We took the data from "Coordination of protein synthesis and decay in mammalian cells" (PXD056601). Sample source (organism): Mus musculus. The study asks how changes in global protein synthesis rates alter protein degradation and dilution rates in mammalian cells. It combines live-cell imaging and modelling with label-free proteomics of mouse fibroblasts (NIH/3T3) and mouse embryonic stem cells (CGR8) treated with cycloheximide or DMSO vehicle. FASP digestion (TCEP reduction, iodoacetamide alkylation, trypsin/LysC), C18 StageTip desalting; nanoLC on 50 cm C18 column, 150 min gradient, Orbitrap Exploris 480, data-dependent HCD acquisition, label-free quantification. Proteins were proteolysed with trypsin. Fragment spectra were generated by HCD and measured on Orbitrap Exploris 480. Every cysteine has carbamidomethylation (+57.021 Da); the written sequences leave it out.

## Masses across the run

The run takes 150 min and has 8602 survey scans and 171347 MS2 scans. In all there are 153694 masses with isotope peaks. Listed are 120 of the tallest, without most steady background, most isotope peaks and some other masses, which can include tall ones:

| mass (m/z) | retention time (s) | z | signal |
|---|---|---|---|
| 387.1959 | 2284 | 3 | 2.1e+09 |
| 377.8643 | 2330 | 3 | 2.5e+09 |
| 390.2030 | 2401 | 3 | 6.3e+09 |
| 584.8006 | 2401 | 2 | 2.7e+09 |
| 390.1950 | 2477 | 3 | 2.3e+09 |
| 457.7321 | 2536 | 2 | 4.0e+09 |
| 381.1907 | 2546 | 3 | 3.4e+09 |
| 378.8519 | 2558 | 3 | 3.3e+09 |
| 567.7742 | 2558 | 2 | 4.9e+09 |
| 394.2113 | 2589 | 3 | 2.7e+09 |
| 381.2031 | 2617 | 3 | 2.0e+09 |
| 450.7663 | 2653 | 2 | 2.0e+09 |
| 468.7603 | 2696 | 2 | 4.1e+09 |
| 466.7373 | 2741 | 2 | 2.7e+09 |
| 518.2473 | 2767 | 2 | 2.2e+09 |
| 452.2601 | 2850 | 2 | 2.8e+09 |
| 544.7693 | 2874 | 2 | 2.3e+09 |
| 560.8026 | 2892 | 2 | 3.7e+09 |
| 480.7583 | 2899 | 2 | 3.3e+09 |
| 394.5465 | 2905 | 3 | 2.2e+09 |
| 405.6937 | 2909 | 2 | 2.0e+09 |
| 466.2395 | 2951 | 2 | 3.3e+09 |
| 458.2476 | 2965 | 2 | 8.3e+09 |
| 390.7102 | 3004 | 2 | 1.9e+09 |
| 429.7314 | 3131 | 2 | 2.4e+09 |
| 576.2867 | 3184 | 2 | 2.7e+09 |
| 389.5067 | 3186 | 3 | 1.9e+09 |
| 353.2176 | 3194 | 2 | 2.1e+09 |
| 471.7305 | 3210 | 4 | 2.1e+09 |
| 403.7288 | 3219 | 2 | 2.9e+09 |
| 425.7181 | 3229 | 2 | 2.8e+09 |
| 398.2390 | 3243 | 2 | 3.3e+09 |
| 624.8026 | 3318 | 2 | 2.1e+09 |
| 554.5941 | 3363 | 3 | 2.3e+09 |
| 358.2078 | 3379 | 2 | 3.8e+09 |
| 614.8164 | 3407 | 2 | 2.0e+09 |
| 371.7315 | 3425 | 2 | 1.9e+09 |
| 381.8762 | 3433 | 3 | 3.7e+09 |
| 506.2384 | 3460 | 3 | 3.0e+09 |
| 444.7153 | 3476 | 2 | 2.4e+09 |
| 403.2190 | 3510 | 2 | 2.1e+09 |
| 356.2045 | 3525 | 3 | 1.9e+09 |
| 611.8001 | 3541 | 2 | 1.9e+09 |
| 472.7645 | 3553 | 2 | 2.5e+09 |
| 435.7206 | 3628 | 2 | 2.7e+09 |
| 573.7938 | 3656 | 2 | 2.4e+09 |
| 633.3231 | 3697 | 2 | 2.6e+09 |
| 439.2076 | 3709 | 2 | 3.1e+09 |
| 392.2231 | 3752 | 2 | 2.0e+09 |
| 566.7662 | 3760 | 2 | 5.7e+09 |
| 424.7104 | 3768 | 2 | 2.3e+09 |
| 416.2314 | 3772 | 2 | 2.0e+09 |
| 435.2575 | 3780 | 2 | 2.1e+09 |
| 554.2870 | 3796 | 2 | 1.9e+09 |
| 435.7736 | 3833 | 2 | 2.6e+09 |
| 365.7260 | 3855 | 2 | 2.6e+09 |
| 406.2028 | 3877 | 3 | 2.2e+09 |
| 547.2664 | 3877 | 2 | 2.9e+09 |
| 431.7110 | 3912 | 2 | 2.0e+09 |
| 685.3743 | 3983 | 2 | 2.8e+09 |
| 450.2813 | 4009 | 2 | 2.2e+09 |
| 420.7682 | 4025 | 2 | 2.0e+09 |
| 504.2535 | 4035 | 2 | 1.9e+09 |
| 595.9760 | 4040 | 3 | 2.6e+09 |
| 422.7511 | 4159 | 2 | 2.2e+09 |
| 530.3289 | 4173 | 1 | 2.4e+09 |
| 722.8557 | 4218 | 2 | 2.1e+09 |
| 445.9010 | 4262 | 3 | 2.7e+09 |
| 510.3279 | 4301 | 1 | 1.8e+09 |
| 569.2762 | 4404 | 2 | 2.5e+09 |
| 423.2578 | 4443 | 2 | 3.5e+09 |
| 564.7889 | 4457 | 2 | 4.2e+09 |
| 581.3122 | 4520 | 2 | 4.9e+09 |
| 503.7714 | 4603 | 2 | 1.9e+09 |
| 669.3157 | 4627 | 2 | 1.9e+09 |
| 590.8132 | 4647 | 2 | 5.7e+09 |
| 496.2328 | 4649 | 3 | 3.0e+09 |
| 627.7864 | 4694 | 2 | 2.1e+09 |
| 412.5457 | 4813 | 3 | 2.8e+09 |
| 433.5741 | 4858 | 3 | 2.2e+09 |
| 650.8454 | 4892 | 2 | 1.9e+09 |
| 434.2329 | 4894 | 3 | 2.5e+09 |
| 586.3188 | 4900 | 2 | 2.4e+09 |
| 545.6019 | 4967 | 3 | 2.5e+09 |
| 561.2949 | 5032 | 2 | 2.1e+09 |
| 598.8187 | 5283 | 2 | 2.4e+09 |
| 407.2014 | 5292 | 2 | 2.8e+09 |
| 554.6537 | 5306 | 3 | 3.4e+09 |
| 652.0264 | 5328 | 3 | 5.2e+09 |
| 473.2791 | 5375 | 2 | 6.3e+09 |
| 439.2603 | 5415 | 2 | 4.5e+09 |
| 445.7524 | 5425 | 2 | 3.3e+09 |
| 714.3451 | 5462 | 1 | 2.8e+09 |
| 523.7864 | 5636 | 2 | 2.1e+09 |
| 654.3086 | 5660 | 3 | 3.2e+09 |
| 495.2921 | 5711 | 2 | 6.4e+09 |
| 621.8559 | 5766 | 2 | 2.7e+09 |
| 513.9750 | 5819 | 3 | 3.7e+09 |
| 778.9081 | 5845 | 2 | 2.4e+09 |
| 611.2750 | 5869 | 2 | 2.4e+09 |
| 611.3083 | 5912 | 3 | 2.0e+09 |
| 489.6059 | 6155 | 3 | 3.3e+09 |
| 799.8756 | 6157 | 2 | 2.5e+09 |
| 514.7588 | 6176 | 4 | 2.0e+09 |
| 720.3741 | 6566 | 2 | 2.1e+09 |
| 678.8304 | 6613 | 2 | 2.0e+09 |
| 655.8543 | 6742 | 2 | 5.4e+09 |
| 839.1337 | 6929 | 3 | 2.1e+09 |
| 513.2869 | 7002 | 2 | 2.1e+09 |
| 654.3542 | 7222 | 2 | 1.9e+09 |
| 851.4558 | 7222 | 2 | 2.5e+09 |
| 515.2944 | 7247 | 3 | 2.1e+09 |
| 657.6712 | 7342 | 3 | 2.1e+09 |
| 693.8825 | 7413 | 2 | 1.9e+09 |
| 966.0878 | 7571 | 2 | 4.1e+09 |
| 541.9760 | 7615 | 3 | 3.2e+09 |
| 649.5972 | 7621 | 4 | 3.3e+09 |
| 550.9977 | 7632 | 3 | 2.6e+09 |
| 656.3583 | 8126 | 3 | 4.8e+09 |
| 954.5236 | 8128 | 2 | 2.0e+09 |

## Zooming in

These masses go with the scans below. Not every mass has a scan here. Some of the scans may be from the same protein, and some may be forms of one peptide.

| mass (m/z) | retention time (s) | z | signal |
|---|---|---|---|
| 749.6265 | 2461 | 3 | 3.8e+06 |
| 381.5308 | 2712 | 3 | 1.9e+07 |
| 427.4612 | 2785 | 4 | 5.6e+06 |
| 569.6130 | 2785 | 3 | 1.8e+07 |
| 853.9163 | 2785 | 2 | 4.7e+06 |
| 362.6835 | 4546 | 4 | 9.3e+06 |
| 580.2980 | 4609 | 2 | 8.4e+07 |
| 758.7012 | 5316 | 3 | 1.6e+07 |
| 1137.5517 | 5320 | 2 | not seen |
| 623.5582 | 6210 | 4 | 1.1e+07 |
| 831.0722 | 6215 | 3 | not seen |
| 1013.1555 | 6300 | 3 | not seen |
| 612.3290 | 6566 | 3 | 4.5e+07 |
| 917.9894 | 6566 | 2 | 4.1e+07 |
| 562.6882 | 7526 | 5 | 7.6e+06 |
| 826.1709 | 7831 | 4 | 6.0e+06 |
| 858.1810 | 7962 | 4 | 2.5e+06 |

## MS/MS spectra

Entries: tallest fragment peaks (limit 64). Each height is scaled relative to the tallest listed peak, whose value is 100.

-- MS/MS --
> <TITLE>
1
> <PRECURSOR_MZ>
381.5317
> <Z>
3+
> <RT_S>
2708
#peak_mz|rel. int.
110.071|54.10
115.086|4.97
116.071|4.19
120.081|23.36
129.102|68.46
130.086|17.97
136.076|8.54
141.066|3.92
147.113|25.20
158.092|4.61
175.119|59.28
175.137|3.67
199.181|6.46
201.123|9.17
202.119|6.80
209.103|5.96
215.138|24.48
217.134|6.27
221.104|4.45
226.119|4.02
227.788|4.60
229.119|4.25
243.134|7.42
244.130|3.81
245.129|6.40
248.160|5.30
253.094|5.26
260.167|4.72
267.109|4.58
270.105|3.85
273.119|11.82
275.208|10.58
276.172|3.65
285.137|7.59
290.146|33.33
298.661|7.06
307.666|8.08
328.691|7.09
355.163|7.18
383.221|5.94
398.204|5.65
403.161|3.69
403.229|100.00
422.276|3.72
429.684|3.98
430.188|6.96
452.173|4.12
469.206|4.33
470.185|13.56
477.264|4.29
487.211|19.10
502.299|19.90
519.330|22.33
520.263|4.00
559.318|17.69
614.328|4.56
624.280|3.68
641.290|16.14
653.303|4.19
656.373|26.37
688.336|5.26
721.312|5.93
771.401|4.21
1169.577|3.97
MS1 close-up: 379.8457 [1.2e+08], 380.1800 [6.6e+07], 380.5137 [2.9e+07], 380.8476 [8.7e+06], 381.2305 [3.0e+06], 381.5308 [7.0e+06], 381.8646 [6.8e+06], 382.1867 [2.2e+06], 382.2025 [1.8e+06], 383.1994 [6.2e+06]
Matched peaks: 175.12 is y1 +R, 290.15 is y2 +D, 403.23 is y3 +L, 202.12 is y3++, 502.30 is y4 +V, 641.29 is b5, 158.09 is y1-NH3, 273.12 is y2-NH3, 136.08 is Y immonium
Candidate sequences:
1) NYYSLVLDR (leaning)

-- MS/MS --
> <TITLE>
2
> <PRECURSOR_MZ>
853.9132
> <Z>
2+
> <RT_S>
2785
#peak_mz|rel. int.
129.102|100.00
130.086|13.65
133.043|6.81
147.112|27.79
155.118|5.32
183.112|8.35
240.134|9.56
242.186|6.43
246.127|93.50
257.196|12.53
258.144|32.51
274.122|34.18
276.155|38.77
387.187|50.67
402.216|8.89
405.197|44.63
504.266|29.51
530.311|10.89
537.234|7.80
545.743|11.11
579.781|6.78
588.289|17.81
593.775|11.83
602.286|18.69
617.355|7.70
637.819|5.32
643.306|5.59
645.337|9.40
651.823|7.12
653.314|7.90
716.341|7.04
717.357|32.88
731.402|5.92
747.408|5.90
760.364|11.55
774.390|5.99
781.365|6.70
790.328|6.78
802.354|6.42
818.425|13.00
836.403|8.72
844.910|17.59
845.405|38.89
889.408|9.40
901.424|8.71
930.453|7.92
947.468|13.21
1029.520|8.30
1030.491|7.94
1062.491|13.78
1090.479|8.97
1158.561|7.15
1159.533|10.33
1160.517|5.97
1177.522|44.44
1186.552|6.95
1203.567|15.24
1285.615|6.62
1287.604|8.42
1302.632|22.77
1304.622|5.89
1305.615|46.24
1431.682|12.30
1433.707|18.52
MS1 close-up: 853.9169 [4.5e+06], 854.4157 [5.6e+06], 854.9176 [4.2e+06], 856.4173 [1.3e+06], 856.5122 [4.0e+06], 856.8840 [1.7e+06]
Matched peaks: 147.11 is y1 +K, 276.16 is y2 +E, 405.20 is y3 +E, 504.27 is y4 +V, 617.36 is y5 +L, 818.43 is y7 +SN, 947.47 is y8 +E, 1062.49 is y9 +D, 1177.52 is y10 +D, 1305.62 is y11 +K, 653.31 is y11++, 1433.71 is y12 +K, 717.36 is y12++, 274.12 is b2 +CL, 402.22 is b3 +K, 530.31 is b4 +K, 645.34 is b5 +D, 760.36 is b6 +D, 889.41 is b7 +E, 1090.48 is b9 +SN, 545.74 is b9++, 1203.57 is b10 +L, 602.29 is b10++, 1302.63 is b11 +V, 651.82 is b11++, 1431.68 is b12 +E, 716.34 is b12++, 129.10 is y1-H2O, 130.09 is y1-NH3, 258.14 is y2-H2O, 387.19 is y3-H2O, 1287.60 is y11-H2O, 537.23 is b9-NH3++, 593.78 is b10-NH3++, 1285.62 is b11-NH3, 643.31 is b11-NH3++, 133.04 is a1, 246.13 is a2, 844.91 is precursor-H2O++, 845.41 is precursor-NH3++, 242.19 is int. LK, 257.20 is int. KK
Candidate sequences:
1) CLKKDDESNLVEEK (confident)

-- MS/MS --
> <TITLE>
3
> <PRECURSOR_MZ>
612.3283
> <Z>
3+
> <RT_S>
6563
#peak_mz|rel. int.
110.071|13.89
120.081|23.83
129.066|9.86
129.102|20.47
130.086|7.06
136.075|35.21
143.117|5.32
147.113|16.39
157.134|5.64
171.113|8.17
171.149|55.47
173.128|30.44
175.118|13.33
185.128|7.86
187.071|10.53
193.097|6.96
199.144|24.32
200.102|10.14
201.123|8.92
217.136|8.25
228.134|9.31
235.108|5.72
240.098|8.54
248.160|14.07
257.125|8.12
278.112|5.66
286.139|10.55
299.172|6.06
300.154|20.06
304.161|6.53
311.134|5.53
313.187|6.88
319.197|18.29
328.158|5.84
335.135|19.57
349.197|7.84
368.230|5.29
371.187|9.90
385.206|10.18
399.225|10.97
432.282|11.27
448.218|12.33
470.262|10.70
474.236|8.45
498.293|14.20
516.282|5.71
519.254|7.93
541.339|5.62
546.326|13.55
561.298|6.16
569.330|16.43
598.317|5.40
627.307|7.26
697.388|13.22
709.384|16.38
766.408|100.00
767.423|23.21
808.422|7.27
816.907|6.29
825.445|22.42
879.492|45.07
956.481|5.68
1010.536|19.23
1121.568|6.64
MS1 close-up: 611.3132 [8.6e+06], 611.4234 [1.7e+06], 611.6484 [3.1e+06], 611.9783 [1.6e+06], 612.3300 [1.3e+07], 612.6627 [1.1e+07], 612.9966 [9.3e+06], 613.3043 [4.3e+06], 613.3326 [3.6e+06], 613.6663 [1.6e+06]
Matched peaks: 147.11 is y1 +K, 248.16 is y2 +T, 319.20 is y3 +A, 432.28 is y4 +L, 546.33 is y5 +N, 709.38 is y6 +Y, 766.41 is y7 +G, 879.49 is y8 +I, 1010.54 is y9 +M, 199.14 is b2 +VV, 385.21 is b4 +GE, 498.29 is b5 +L, 569.33 is b6 +A, 697.39 is b7 +Q, 825.45 is b8 +Q, 956.48 is b9 +M, 129.10 is y1-H2O, 130.09 is y1-NH3, 1121.57 is y10-NH3, 808.42 is b8-NH3, 171.15 is a2, 143.12 is int. IG-CO, 157.13 is int. LA-CO, 171.11 is int. IG, 185.13 is int. LA, 187.07 is int. GE, 200.10 is int. AQ, 228.13 is int. NL, 257.13 is int. QQ, 278.11 is int. YN, 286.14 is int. VGE, 299.17 is int. NLA, 300.15 is int. GEL, 313.19 is int. LAQ, 335.14 is int. GYN, 399.23 is int. VGEL, 448.22 is int. IGYN, 136.08 is Y immonium
Candidate sequences:
1) VVGELAQQMIGYNLATK (confident)

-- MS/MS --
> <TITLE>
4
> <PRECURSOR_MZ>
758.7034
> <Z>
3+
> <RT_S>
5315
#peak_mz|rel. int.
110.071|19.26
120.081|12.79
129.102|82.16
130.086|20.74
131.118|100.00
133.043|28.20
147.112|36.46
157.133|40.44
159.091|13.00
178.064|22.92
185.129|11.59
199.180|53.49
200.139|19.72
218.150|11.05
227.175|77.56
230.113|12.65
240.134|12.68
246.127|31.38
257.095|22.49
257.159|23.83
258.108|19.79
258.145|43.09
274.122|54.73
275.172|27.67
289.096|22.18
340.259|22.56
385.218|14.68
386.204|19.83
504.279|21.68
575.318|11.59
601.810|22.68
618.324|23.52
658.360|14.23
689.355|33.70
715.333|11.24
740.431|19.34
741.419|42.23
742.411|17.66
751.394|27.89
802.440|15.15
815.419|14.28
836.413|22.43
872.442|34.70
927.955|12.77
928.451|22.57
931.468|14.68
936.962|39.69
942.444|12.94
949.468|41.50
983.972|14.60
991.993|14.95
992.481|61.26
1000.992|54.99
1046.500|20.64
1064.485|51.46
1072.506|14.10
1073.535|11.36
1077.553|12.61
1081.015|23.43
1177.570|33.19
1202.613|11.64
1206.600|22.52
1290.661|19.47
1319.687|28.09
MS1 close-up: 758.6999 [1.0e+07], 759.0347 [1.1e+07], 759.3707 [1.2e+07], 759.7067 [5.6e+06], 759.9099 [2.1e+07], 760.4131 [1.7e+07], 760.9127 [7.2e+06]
Matched peaks: 147.11 is y1 +K, 275.17 is y2 +Q, 504.28 is y4 +TQ, 618.32 is y5 +N, 689.36 is y6 +A, 802.44 is y7 +L, 931.47 is y8 +E, 1046.50 is y9 +D, 1202.61 is y10 +R, 601.81 is y10++, 658.36 is y11++ +L, 751.39 is y12++ +W, 815.42 is y13++ +Q, 872.44 is y14++ +N, 936.96 is y15++ +E, 1000.99 is y16++ +Q, 1081.02 is y17++ +C, 274.12 is b2 +LC, 1072.51 is b8, 1064.49 is b17++, 129.10 is y1-H2O, 130.09 is y1-NH3, 257.16 is y2-H2O, 258.15 is y2-NH3, 385.22 is y3-H2O, 386.20 is y3-NH3, 927.96 is y15-H2O++, 928.45 is y15-NH3++, 991.99 is y16-H2O++, 992.48 is y16-NH3++, 246.13 is a2, 157.13 is int. LA-CO, 185.13 is int. LA, 230.11 is int. TQ, 258.11 is int. QE, 289.10 is int. CQ, 133.04 is C(cam) immonium, 159.09 is W immonium
Candidate sequences:
1) LCQENQWLRDELANTQQK (confident)

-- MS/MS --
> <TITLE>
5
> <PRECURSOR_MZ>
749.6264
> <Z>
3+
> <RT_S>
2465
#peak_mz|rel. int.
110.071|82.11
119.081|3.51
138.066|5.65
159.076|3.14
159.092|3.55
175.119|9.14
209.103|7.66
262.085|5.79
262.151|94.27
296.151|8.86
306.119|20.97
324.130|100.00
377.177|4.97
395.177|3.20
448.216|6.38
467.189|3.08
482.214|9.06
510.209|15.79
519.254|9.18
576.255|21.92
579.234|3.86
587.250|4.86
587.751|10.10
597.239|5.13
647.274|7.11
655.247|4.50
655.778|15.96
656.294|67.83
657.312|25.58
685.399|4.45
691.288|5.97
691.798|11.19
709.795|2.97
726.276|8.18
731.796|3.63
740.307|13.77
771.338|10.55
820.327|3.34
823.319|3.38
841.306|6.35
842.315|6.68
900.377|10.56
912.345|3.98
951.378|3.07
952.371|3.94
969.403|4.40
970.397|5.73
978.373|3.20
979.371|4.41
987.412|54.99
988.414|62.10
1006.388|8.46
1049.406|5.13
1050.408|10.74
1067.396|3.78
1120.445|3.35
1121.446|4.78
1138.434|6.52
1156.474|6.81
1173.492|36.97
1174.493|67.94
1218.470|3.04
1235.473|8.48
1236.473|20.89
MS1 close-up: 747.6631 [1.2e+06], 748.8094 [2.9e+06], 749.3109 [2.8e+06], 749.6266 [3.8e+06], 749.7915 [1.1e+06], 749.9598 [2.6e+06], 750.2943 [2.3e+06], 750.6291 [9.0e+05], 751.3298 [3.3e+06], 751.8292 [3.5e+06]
Matched peaks: 175.12 is y1 +R, 576.26 is y5, 691.29 is y6 +D, 820.33 is y7 +E, 1006.39 is y9 +GE, 110.07 is H immonium
Candidate sequences:
1) SPEAHDGTCSAQGEEDPSCGR (fairly confident)
Likely also present: DAHWSEDHAADSR/2 at m/z 748.81, with 262.15 is y2, 324.13 is b3, 377.18 is y3, 448.22 is y4, 510.21 is b4, 519.25 is y5, 597.24 is b5, 771.34 is y7, 841.31 is b7, 900.38 is y8, 978.37 is b8, 987.41 is y9, 1049.41 is b9, 1120.45 is b10, 1173.49 is y10, 1235.47 is b11

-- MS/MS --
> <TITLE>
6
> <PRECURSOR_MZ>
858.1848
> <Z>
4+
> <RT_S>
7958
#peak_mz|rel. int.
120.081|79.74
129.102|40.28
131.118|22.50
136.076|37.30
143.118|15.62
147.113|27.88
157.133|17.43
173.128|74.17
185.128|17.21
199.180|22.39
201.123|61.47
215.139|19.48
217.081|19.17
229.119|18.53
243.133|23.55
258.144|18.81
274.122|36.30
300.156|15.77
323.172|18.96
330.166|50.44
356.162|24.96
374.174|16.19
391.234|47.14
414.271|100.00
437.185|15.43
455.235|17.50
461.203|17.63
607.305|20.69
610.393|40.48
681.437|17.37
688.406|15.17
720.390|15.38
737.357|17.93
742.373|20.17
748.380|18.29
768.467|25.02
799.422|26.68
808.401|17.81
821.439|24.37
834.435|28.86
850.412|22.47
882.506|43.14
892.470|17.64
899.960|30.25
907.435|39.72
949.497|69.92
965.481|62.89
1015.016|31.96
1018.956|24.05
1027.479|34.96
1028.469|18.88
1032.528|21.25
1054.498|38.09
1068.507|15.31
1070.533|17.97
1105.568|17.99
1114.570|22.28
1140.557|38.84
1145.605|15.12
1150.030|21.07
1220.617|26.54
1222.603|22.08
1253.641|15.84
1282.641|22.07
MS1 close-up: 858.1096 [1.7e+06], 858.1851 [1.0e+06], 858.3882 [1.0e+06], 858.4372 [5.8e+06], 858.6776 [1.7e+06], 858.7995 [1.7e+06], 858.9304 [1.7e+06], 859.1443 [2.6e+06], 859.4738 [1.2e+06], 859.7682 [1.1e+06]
Matched peaks: 147.11 is y1 +K, 748.38 is y6, 1032.53 is y9 +NAV, 1145.61 is y10 +L, 742.37 is y13++ +SNH, 834.44 is y15++ +AL, 899.96 is y16++ +M, 965.48 is y17++ +M, 1015.02 is y18++ +V, 1114.57 is y20++ +AQ, 1222.60 is y22++ +SE, 201.12 is b2 +SL, 330.17 is b3 +E, 461.20 is b4 +M, 129.10 is y1-H2O, 258.14 is y2-NH3, 1070.53 is y19-NH3++, 1105.57 is y20-H2O++, 173.13 is a2, 300.16 is int. ELG, 356.16 is int. LEM-H2O, 374.17 is int. LEM
Candidate sequences:
1) SLEMLELGLSEAQVMMALSNHLNAVESEKQK (fairly confident)

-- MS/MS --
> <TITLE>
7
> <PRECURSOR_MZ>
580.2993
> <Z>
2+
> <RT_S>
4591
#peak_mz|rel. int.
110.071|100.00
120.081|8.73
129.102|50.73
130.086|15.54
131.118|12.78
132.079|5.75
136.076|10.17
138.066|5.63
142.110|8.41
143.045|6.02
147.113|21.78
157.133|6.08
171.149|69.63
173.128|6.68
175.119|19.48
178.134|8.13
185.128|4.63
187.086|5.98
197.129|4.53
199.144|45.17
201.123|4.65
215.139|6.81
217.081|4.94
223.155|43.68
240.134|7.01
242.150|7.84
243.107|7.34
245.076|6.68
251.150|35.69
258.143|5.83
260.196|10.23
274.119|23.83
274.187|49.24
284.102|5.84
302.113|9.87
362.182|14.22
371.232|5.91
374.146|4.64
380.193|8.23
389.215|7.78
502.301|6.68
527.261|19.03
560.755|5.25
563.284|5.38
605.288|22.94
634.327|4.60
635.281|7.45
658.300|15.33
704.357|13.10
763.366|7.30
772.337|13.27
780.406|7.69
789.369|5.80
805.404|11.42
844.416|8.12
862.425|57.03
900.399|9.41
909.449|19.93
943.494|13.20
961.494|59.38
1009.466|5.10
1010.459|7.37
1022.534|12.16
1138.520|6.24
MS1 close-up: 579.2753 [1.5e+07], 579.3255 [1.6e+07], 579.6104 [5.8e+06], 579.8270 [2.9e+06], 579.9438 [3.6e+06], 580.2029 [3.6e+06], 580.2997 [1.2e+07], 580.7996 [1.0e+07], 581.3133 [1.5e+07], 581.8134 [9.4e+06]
Matched peaks: 147.11 is y1 +K, 260.20 is y2 +L, 502.30 is y4 +NQ, 780.41 is y6 +FM, 909.45 is y7 +E, 1022.53 is y8 +L, 251.15 is b2 +HL, 380.19 is b3 +E, 527.26 is b4 +F, 658.30 is b5 +M, 772.34 is b6 +N, 900.40 is b7 +Q, 129.10 is y1-H2O, 130.09 is y1-NH3, 371.23 is y3-NH3, 362.18 is b3-H2O, 223.16 is a2, 374.15 is int. MNQ, 110.07 is H immonium, 120.08 is F immonium
Candidate sequences:
1) HLEFMNQLK (confident)

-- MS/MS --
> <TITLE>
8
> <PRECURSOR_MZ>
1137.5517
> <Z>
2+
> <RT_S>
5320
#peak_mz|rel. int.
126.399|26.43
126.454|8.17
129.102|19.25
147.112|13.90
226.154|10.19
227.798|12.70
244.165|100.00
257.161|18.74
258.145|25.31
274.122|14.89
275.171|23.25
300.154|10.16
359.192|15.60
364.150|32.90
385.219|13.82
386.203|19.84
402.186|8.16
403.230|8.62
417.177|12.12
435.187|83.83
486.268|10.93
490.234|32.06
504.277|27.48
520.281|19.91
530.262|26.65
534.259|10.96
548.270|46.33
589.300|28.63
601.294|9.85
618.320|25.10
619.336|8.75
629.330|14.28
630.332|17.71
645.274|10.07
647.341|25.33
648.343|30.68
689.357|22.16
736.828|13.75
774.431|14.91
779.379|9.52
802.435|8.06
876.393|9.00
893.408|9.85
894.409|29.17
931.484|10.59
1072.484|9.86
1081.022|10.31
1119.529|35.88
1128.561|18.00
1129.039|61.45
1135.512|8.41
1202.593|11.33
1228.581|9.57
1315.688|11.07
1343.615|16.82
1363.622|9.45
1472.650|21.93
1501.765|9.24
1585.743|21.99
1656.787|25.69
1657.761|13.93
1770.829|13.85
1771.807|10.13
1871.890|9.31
Same neutral mass as scan 4, in a different charge state and at about the same time. Recurring here: scan 4's y2, y4, y5, y6, y7, y8, y10 and y17++.
Matched peaks: 147.11 is y1 +K, 275.17 is y2 +Q, 403.23 is y3 +Q, 504.28 is y4 +T, 618.32 is y5 +N, 689.36 is y6 +A, 802.44 is y7 +L, 931.48 is y8 +E, 1202.59 is y10 +RD, 1315.69 is y11 +L, 1501.77 is y12 +W, 1081.02 is y17++, 274.12 is b2 +LC, 402.19 is b3 +Q, 645.27 is b5 +EN, 1072.48 is b8 +QWL, 1228.58 is b9 +R, 1343.62 is b10 +D, 1472.65 is b11 +E, 736.83 is b11++, 1585.74 is b12 +L, 1656.79 is b13 +A, 1770.83 is b14 +N, 1871.89 is b15 +T, 129.10 is y1-H2O, 257.16 is y2-H2O, 258.15 is y2-NH3, 385.22 is y3-H2O, 386.20 is y3-NH3, 486.27 is y4-H2O, 601.29 is y5-NH3, 1128.56 is precursor-H2O++, 1129.04 is precursor-NH3++
Candidate sequences:
1) LCQENQWLRDELANTQQK (confident)

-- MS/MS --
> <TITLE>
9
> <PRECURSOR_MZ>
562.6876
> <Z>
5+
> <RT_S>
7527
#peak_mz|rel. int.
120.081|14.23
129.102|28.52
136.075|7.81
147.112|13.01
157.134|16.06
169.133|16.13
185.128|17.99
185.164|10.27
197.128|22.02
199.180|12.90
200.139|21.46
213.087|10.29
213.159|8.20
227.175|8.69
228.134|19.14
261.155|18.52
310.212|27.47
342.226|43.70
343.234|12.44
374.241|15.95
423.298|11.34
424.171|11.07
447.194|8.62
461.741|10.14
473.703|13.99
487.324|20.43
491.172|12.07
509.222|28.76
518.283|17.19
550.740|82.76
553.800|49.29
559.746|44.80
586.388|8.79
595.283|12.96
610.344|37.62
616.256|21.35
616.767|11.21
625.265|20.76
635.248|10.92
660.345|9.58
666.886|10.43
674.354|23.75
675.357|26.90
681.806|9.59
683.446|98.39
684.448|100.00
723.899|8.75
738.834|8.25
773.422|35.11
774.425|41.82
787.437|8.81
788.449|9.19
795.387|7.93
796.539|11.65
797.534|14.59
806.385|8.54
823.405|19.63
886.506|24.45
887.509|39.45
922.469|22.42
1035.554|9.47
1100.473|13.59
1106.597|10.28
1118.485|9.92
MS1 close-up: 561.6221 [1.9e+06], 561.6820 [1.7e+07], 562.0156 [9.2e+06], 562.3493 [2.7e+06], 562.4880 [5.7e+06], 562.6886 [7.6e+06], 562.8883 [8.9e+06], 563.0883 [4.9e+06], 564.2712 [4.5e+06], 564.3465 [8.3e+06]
Matched peaks: 147.11 is y1 +K, 261.16 is y2 +N, 660.35 is y5 +RDQ, 823.41 is y6 +Y, 922.47 is y7 +V, 461.74 is y7++, 1035.55 is y8 +L, 518.28 is y8++, 1106.60 is y9 +A, 553.80 is y9++, 610.34 is y10++ +L, 666.89 is y11++ +I, 723.90 is y12++ +N, 635.25 is b6, 424.17 is b8++ +PD, 473.70 is b9++ +V, 509.22 is b10++ +A, 1118.49 is b11 +T, 559.75 is b11++, 625.27 is b12++ +M, 681.81 is b13++ +L, 738.83 is b14++ +N, 129.10 is y1-H2O, 806.39 is y6-NH3, 1100.47 is b11-H2O, 550.74 is b11-H2O++, 616.26 is b12-H2O++, 136.08 is Y immonium
Candidate sequences:
1) TSGHDHPDVATMLNILALVYRDQNK with an M+1 precursor (confident)

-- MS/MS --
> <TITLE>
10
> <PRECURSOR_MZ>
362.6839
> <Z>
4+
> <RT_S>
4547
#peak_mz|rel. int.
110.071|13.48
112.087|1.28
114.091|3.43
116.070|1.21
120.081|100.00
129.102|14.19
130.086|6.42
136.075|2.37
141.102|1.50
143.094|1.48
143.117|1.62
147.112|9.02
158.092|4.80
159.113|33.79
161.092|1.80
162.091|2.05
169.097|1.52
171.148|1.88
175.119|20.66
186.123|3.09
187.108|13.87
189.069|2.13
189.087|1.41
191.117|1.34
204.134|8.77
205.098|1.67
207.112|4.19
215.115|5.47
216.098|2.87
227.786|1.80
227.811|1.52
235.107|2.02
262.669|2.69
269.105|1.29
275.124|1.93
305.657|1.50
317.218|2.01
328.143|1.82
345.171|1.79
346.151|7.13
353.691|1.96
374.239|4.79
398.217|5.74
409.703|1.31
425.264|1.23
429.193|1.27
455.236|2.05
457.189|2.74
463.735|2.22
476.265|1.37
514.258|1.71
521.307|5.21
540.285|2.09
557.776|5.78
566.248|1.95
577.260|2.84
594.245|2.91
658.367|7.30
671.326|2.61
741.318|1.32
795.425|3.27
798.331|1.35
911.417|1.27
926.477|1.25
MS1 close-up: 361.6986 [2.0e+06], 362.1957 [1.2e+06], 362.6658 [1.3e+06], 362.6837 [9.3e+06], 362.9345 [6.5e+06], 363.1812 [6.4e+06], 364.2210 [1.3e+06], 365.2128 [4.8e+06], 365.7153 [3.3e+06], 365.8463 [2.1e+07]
Matched peaks: 147.11 is y1 +K, 204.13 is y2 +G, 317.22 is y3 +L, 159.11 is y3++, 374.24 is y4 +G, 521.31 is y5 +F, 658.37 is y6 +H, 795.43 is y7 +H, 398.22 is y7++, 463.74 is y8++ +M, 514.26 is y9++ +T, 557.78 is y10++ +S, 235.11 is b2 +FS, 129.10 is y1-H2O, 130.09 is y1-NH3, 186.12 is y2-H2O, 187.11 is y2-NH3, 207.11 is a2, 161.09 is int. ST-CO, 189.09 is int. ST, 205.10 is int. FG, 269.11 is int. MH, 275.12 is int. HH, 455.24 is int. HFGL, 457.19 is int. STMH, 110.07 is H immonium, 120.08 is F immonium
Candidate sequences:
1) FSVSTMHHFGLGK (confident)

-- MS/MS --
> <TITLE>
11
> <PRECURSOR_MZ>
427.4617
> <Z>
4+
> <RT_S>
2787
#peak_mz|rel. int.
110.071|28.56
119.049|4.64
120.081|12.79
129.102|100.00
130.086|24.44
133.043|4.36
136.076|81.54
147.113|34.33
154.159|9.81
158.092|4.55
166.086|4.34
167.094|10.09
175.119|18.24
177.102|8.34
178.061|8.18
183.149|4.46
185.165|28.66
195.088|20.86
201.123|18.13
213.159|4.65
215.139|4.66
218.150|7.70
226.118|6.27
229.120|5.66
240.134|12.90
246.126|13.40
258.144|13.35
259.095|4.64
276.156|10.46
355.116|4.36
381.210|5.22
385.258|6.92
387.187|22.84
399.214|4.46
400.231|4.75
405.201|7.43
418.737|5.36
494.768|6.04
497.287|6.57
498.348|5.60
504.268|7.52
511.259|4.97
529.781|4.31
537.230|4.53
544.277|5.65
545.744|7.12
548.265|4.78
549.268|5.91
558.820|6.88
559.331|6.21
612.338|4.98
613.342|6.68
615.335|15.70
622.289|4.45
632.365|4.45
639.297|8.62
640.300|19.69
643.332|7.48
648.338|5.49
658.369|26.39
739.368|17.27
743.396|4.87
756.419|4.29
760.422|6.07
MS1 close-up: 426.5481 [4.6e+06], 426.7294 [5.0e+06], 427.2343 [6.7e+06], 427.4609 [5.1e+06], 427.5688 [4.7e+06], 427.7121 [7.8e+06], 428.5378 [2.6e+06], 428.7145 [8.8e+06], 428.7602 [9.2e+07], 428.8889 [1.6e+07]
The same neutral mass as scan 2, in a different charge state and at about the same time. Recurring here: scan 2's b9++, y1, y2, y3 and y4.
Matched peaks: 147.11 is y1 +K, 276.16 is y2 +E, 405.20 is y3 +E, 504.27 is y4 +V, 545.74 is b9++, 129.10 is y1-H2O, 130.09 is y1-NH3, 258.14 is y2-H2O, 387.19 is y3-H2O, 537.23 is b9-NH3++, 133.04 is a1, 246.13 is a2
Candidate sequences:
1) CLKKDDESNLVEEK (fairly confident)

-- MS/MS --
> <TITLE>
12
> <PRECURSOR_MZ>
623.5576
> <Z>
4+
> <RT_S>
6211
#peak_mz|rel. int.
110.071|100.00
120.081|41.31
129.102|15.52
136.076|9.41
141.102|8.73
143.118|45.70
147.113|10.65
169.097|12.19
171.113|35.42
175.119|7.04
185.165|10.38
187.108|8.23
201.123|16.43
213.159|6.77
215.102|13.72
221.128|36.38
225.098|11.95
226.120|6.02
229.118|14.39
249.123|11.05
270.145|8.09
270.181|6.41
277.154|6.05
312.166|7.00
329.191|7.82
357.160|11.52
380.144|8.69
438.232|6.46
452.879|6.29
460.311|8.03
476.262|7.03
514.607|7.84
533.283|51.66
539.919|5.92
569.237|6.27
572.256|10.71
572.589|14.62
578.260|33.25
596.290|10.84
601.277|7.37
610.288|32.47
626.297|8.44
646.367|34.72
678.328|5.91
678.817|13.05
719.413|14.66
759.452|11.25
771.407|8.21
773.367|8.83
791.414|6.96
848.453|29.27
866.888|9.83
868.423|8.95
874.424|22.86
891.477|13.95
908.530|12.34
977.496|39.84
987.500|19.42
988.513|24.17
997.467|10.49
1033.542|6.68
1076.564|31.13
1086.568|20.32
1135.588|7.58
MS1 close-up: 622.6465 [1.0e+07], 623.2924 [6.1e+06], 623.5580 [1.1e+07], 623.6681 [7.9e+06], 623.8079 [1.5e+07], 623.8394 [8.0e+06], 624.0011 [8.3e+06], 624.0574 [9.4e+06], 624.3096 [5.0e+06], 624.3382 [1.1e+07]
Matched peaks: 175.12 is y1 +R, 329.19 is y3 +GP, 476.26 is y4 +F, 533.28 is y5 +G, 646.37 is y6 +L, 759.45 is y7 +L, 988.51 is y9 +ND, 1135.59 is y10 +F, 225.10 is b2 +HS, 610.29 is b11++, 678.82 is b12++ +H, 452.88 is b12+++, 539.92 is b14+++ +FN, 866.89 is b15++ +D, 578.26 is b15+++, 312.17 is y3-NH3, 601.28 is b11-H2O++, 110.07 is H immonium, 120.08 is F immonium
Candidate sequences:
1) HSEDTADRPPLHFNDLLGFGPR (confident)
Likely also present: VDLPATSVVITFHNEAR/3 at m/z 623.67, with 215.10 is b2, 626.30 is y5, 773.37 is y6, 987.50 is y8, 1086.57 is y9

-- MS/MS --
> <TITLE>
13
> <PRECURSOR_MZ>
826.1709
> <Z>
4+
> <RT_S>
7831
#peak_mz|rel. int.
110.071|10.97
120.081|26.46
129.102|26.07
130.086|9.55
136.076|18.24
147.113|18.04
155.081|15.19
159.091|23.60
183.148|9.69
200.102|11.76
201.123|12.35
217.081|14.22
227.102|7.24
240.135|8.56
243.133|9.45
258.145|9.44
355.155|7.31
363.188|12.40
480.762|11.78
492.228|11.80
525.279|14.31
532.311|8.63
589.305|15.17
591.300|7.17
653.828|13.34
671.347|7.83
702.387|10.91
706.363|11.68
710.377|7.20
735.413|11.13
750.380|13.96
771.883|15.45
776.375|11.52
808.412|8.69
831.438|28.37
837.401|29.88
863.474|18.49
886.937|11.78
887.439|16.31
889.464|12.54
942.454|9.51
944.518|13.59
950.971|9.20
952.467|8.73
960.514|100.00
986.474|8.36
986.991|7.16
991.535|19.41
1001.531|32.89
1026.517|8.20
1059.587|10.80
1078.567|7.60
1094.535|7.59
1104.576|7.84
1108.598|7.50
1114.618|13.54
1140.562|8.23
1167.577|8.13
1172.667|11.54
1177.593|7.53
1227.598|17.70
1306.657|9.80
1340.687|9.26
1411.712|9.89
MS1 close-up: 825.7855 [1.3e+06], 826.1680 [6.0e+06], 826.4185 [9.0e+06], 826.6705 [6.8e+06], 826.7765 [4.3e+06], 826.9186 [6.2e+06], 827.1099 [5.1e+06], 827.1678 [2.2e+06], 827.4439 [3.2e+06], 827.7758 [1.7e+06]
Matched peaks: 147.11 is y1 +K, 363.19 is y3 +SE, 492.23 is y4 +E, 591.30 is y5 +V, 776.38 is y7 +NA, 889.46 is y8 +L, 1026.52 is y9 +H, 1140.56 is y10 +N, 1227.60 is y11 +S, 1340.69 is y12 +L, 1411.71 is y13 +A, 706.36 is y13++, 771.88 is y14++ +M, 837.40 is y15++ +M, 886.94 is y16++ +V, 950.97 is y17++ +Q, 986.47 is y18++ +A, 1094.54 is y20++ +SE, 589.31 is b5, 702.39 is b6 +L, 831.44 is b7 +E, 944.52 is b8 +L, 1001.53 is b9 +G, 1114.62 is b10 +L, 129.10 is y1-H2O, 130.09 is y1-NH3, 258.15 is y2-H2O, 942.45 is y17-NH3++, 200.10 is int. AQ, 201.12 is int. SL, 217.08 is int. SE, 243.13 is int. LE, 110.07 is H immonium, 887.44 is y16++ M+1
Candidate sequences:
1) KSLEMLELGLSEAQVMMALSNHLNAVESEK (fairly confident)

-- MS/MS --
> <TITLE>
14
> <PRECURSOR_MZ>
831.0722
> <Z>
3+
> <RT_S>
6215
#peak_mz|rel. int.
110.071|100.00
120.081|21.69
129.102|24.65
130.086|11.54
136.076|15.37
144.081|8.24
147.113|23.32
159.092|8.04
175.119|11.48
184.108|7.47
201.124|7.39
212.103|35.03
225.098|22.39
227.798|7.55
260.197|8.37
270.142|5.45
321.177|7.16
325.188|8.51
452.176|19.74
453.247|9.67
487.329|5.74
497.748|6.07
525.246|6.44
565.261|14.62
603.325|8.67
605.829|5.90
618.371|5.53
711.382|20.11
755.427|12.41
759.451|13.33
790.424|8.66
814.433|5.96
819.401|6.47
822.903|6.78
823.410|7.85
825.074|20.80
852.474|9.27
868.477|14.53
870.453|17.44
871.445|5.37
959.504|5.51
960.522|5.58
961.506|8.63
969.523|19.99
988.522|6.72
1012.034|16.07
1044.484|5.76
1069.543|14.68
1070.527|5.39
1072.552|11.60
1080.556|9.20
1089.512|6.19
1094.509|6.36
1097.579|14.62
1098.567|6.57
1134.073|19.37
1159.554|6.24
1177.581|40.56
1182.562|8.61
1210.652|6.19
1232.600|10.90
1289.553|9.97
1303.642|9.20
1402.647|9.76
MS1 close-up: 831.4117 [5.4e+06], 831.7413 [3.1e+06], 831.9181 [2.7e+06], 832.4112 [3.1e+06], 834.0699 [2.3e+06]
Same neutral mass as scan 12, in a different charge state and at about the same time. The peaks in common include that scan's b2, y1, y7 and y9.
Matched peaks: 175.12 is y1 +R, 759.45 is y7, 988.52 is y9 +ND, 790.42 is y14++, 868.48 is y15++ +R, 961.51 is y17++ +AD, 1012.03 is y18++ +T, 1069.54 is y19++ +D, 1134.07 is y20++ +E, 1177.58 is y21++ +S, 225.10 is b2 +HS, 825.07 is precursor-H2O+++, 110.07 is H immonium, 120.08 is F immonium
Candidate sequences:
1) HSEDTADRPPLHFNDLLGFGPR (fairly confident)

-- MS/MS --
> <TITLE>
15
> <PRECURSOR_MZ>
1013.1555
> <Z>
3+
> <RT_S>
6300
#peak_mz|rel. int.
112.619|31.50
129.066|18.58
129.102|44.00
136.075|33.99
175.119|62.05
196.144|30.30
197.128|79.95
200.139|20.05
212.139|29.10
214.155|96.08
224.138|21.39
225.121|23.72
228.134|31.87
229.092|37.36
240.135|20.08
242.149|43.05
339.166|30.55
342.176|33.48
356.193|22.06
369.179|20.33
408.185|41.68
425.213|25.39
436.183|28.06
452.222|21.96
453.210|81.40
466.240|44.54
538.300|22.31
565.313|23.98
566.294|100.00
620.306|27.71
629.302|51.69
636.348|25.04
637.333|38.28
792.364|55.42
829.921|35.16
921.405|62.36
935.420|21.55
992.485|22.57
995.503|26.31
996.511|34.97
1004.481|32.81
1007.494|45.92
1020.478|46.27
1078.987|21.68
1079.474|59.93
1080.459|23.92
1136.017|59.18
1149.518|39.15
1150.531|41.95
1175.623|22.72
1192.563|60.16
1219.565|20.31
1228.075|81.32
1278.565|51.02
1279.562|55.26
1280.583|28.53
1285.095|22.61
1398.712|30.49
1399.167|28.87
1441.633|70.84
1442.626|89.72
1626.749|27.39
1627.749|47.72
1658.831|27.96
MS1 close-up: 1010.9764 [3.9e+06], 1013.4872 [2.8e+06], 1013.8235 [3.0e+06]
Matched peaks: 175.12 is y1 +R, 466.24 is y3 +YQ, 629.30 is y4 +Y, 792.36 is y5 +Y, 921.41 is y6 +E, 1020.48 is y7 +V, 1149.52 is y8 +E, 1278.57 is y9 +E, 1441.63 is y10 +Y, 1626.75 is y12 +GK, 935.42 is y14++ +N[Deamidated]Q, 1079.47 is y16++ +CQ, 1136.02 is y17++ +L, 1192.56 is y18++ +L, 1228.08 is y19++ +A, 242.15 is b2 +QL, 356.19 is b3 +N, 1219.57 is y19-NH3++, 224.14 is b2-H2O, 225.12 is b2-NH3, 339.17 is b3-NH3, 452.22 is b4-H2O, 453.21 is b4-NH3, 565.31 is b5-H2O, 566.29 is b5-NH3, 636.35 is b6-H2O, 637.33 is b6-NH3, 214.16 is a2, 1007.49 is precursor-NH3+++, 200.14 is int. LN-CO, 228.13 is int. LN, 229.09 is int. NN, 342.18 is int. LNN, 136.08 is Y immonium, 1150.53 is y8 M+1, 1279.56 is y9 M+1, 1442.63 is y10 M+1, 1627.75 is y12 M+1
Candidate sequences:
1) QLNNLALLCQN[Deamidated]QGKYEEVEYYYQR (tentative)
2) QLNNLALLCQNQ[Deamidated]GKYEEVEYYYQR (tentative)

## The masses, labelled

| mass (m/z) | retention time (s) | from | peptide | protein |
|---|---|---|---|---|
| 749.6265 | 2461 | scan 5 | SPEAHDGTCSAQGEEDPSCGR | Txndc15 |
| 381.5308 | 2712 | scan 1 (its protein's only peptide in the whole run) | NYYSLVLDR (uncertain) | Pcdha5, if the peptide is right (rests on one peptide) |
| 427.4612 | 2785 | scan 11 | CLKKDDESNLVEEK | Klc1 |
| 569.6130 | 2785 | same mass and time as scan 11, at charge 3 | CLKKDDESNLVEEK | Klc1 |
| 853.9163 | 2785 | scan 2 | CLKKDDESNLVEEK | Klc1 |
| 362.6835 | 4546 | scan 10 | FSVSTMHHFGLGK | Cyp2d22 |
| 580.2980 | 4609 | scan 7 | HLEFMNQLK | Klc1 |
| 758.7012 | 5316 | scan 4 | LCQENQWLRDELANTQQK | Klc1 |
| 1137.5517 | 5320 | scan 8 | LCQENQWLRDELANTQQK | Klc1 |
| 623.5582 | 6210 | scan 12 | HSEDTADRPPLHFNDLLGFGPR | Cyp2d22 |
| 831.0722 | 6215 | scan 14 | HSEDTADRPPLHFNDLLGFGPR | Cyp2d22 |
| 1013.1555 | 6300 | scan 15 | QLNNLALLCQN[Deamidated]QGKYEEVEYYYQR (site uncertain) | Klc1 |
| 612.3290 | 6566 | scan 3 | VVGELAQQMIGYNLATK | Suclg2 |
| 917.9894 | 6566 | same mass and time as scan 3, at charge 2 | VVGELAQQMIGYNLATK | Suclg2 |
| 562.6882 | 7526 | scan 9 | TSGHDHPDVATMLNILALVYRDQNK with an M+1 precursor | Klc1 (or a close relative) |
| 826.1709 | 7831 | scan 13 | KSLEMLELGLSEAQVMMALSNHLNAVESEK | Klc1 |
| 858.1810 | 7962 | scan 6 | SLEMLELGLSEAQVMMALSNHLNAVESEKQK | a variant or close relative of Klc1 |

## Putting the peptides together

- Scans 2, 4, 6, 7, 8, 9, 11, 13 and 15: 7 peptides of Kinesin light chain 1 (Klc1, O88447) or of its close relatives.
- Scans 10, 12 and 14: 2 peptides of Cytochrome P450 (Cyp2d22, Q9JKY7). These scans cover residues 97-118 and 137-149 of its 500 residues.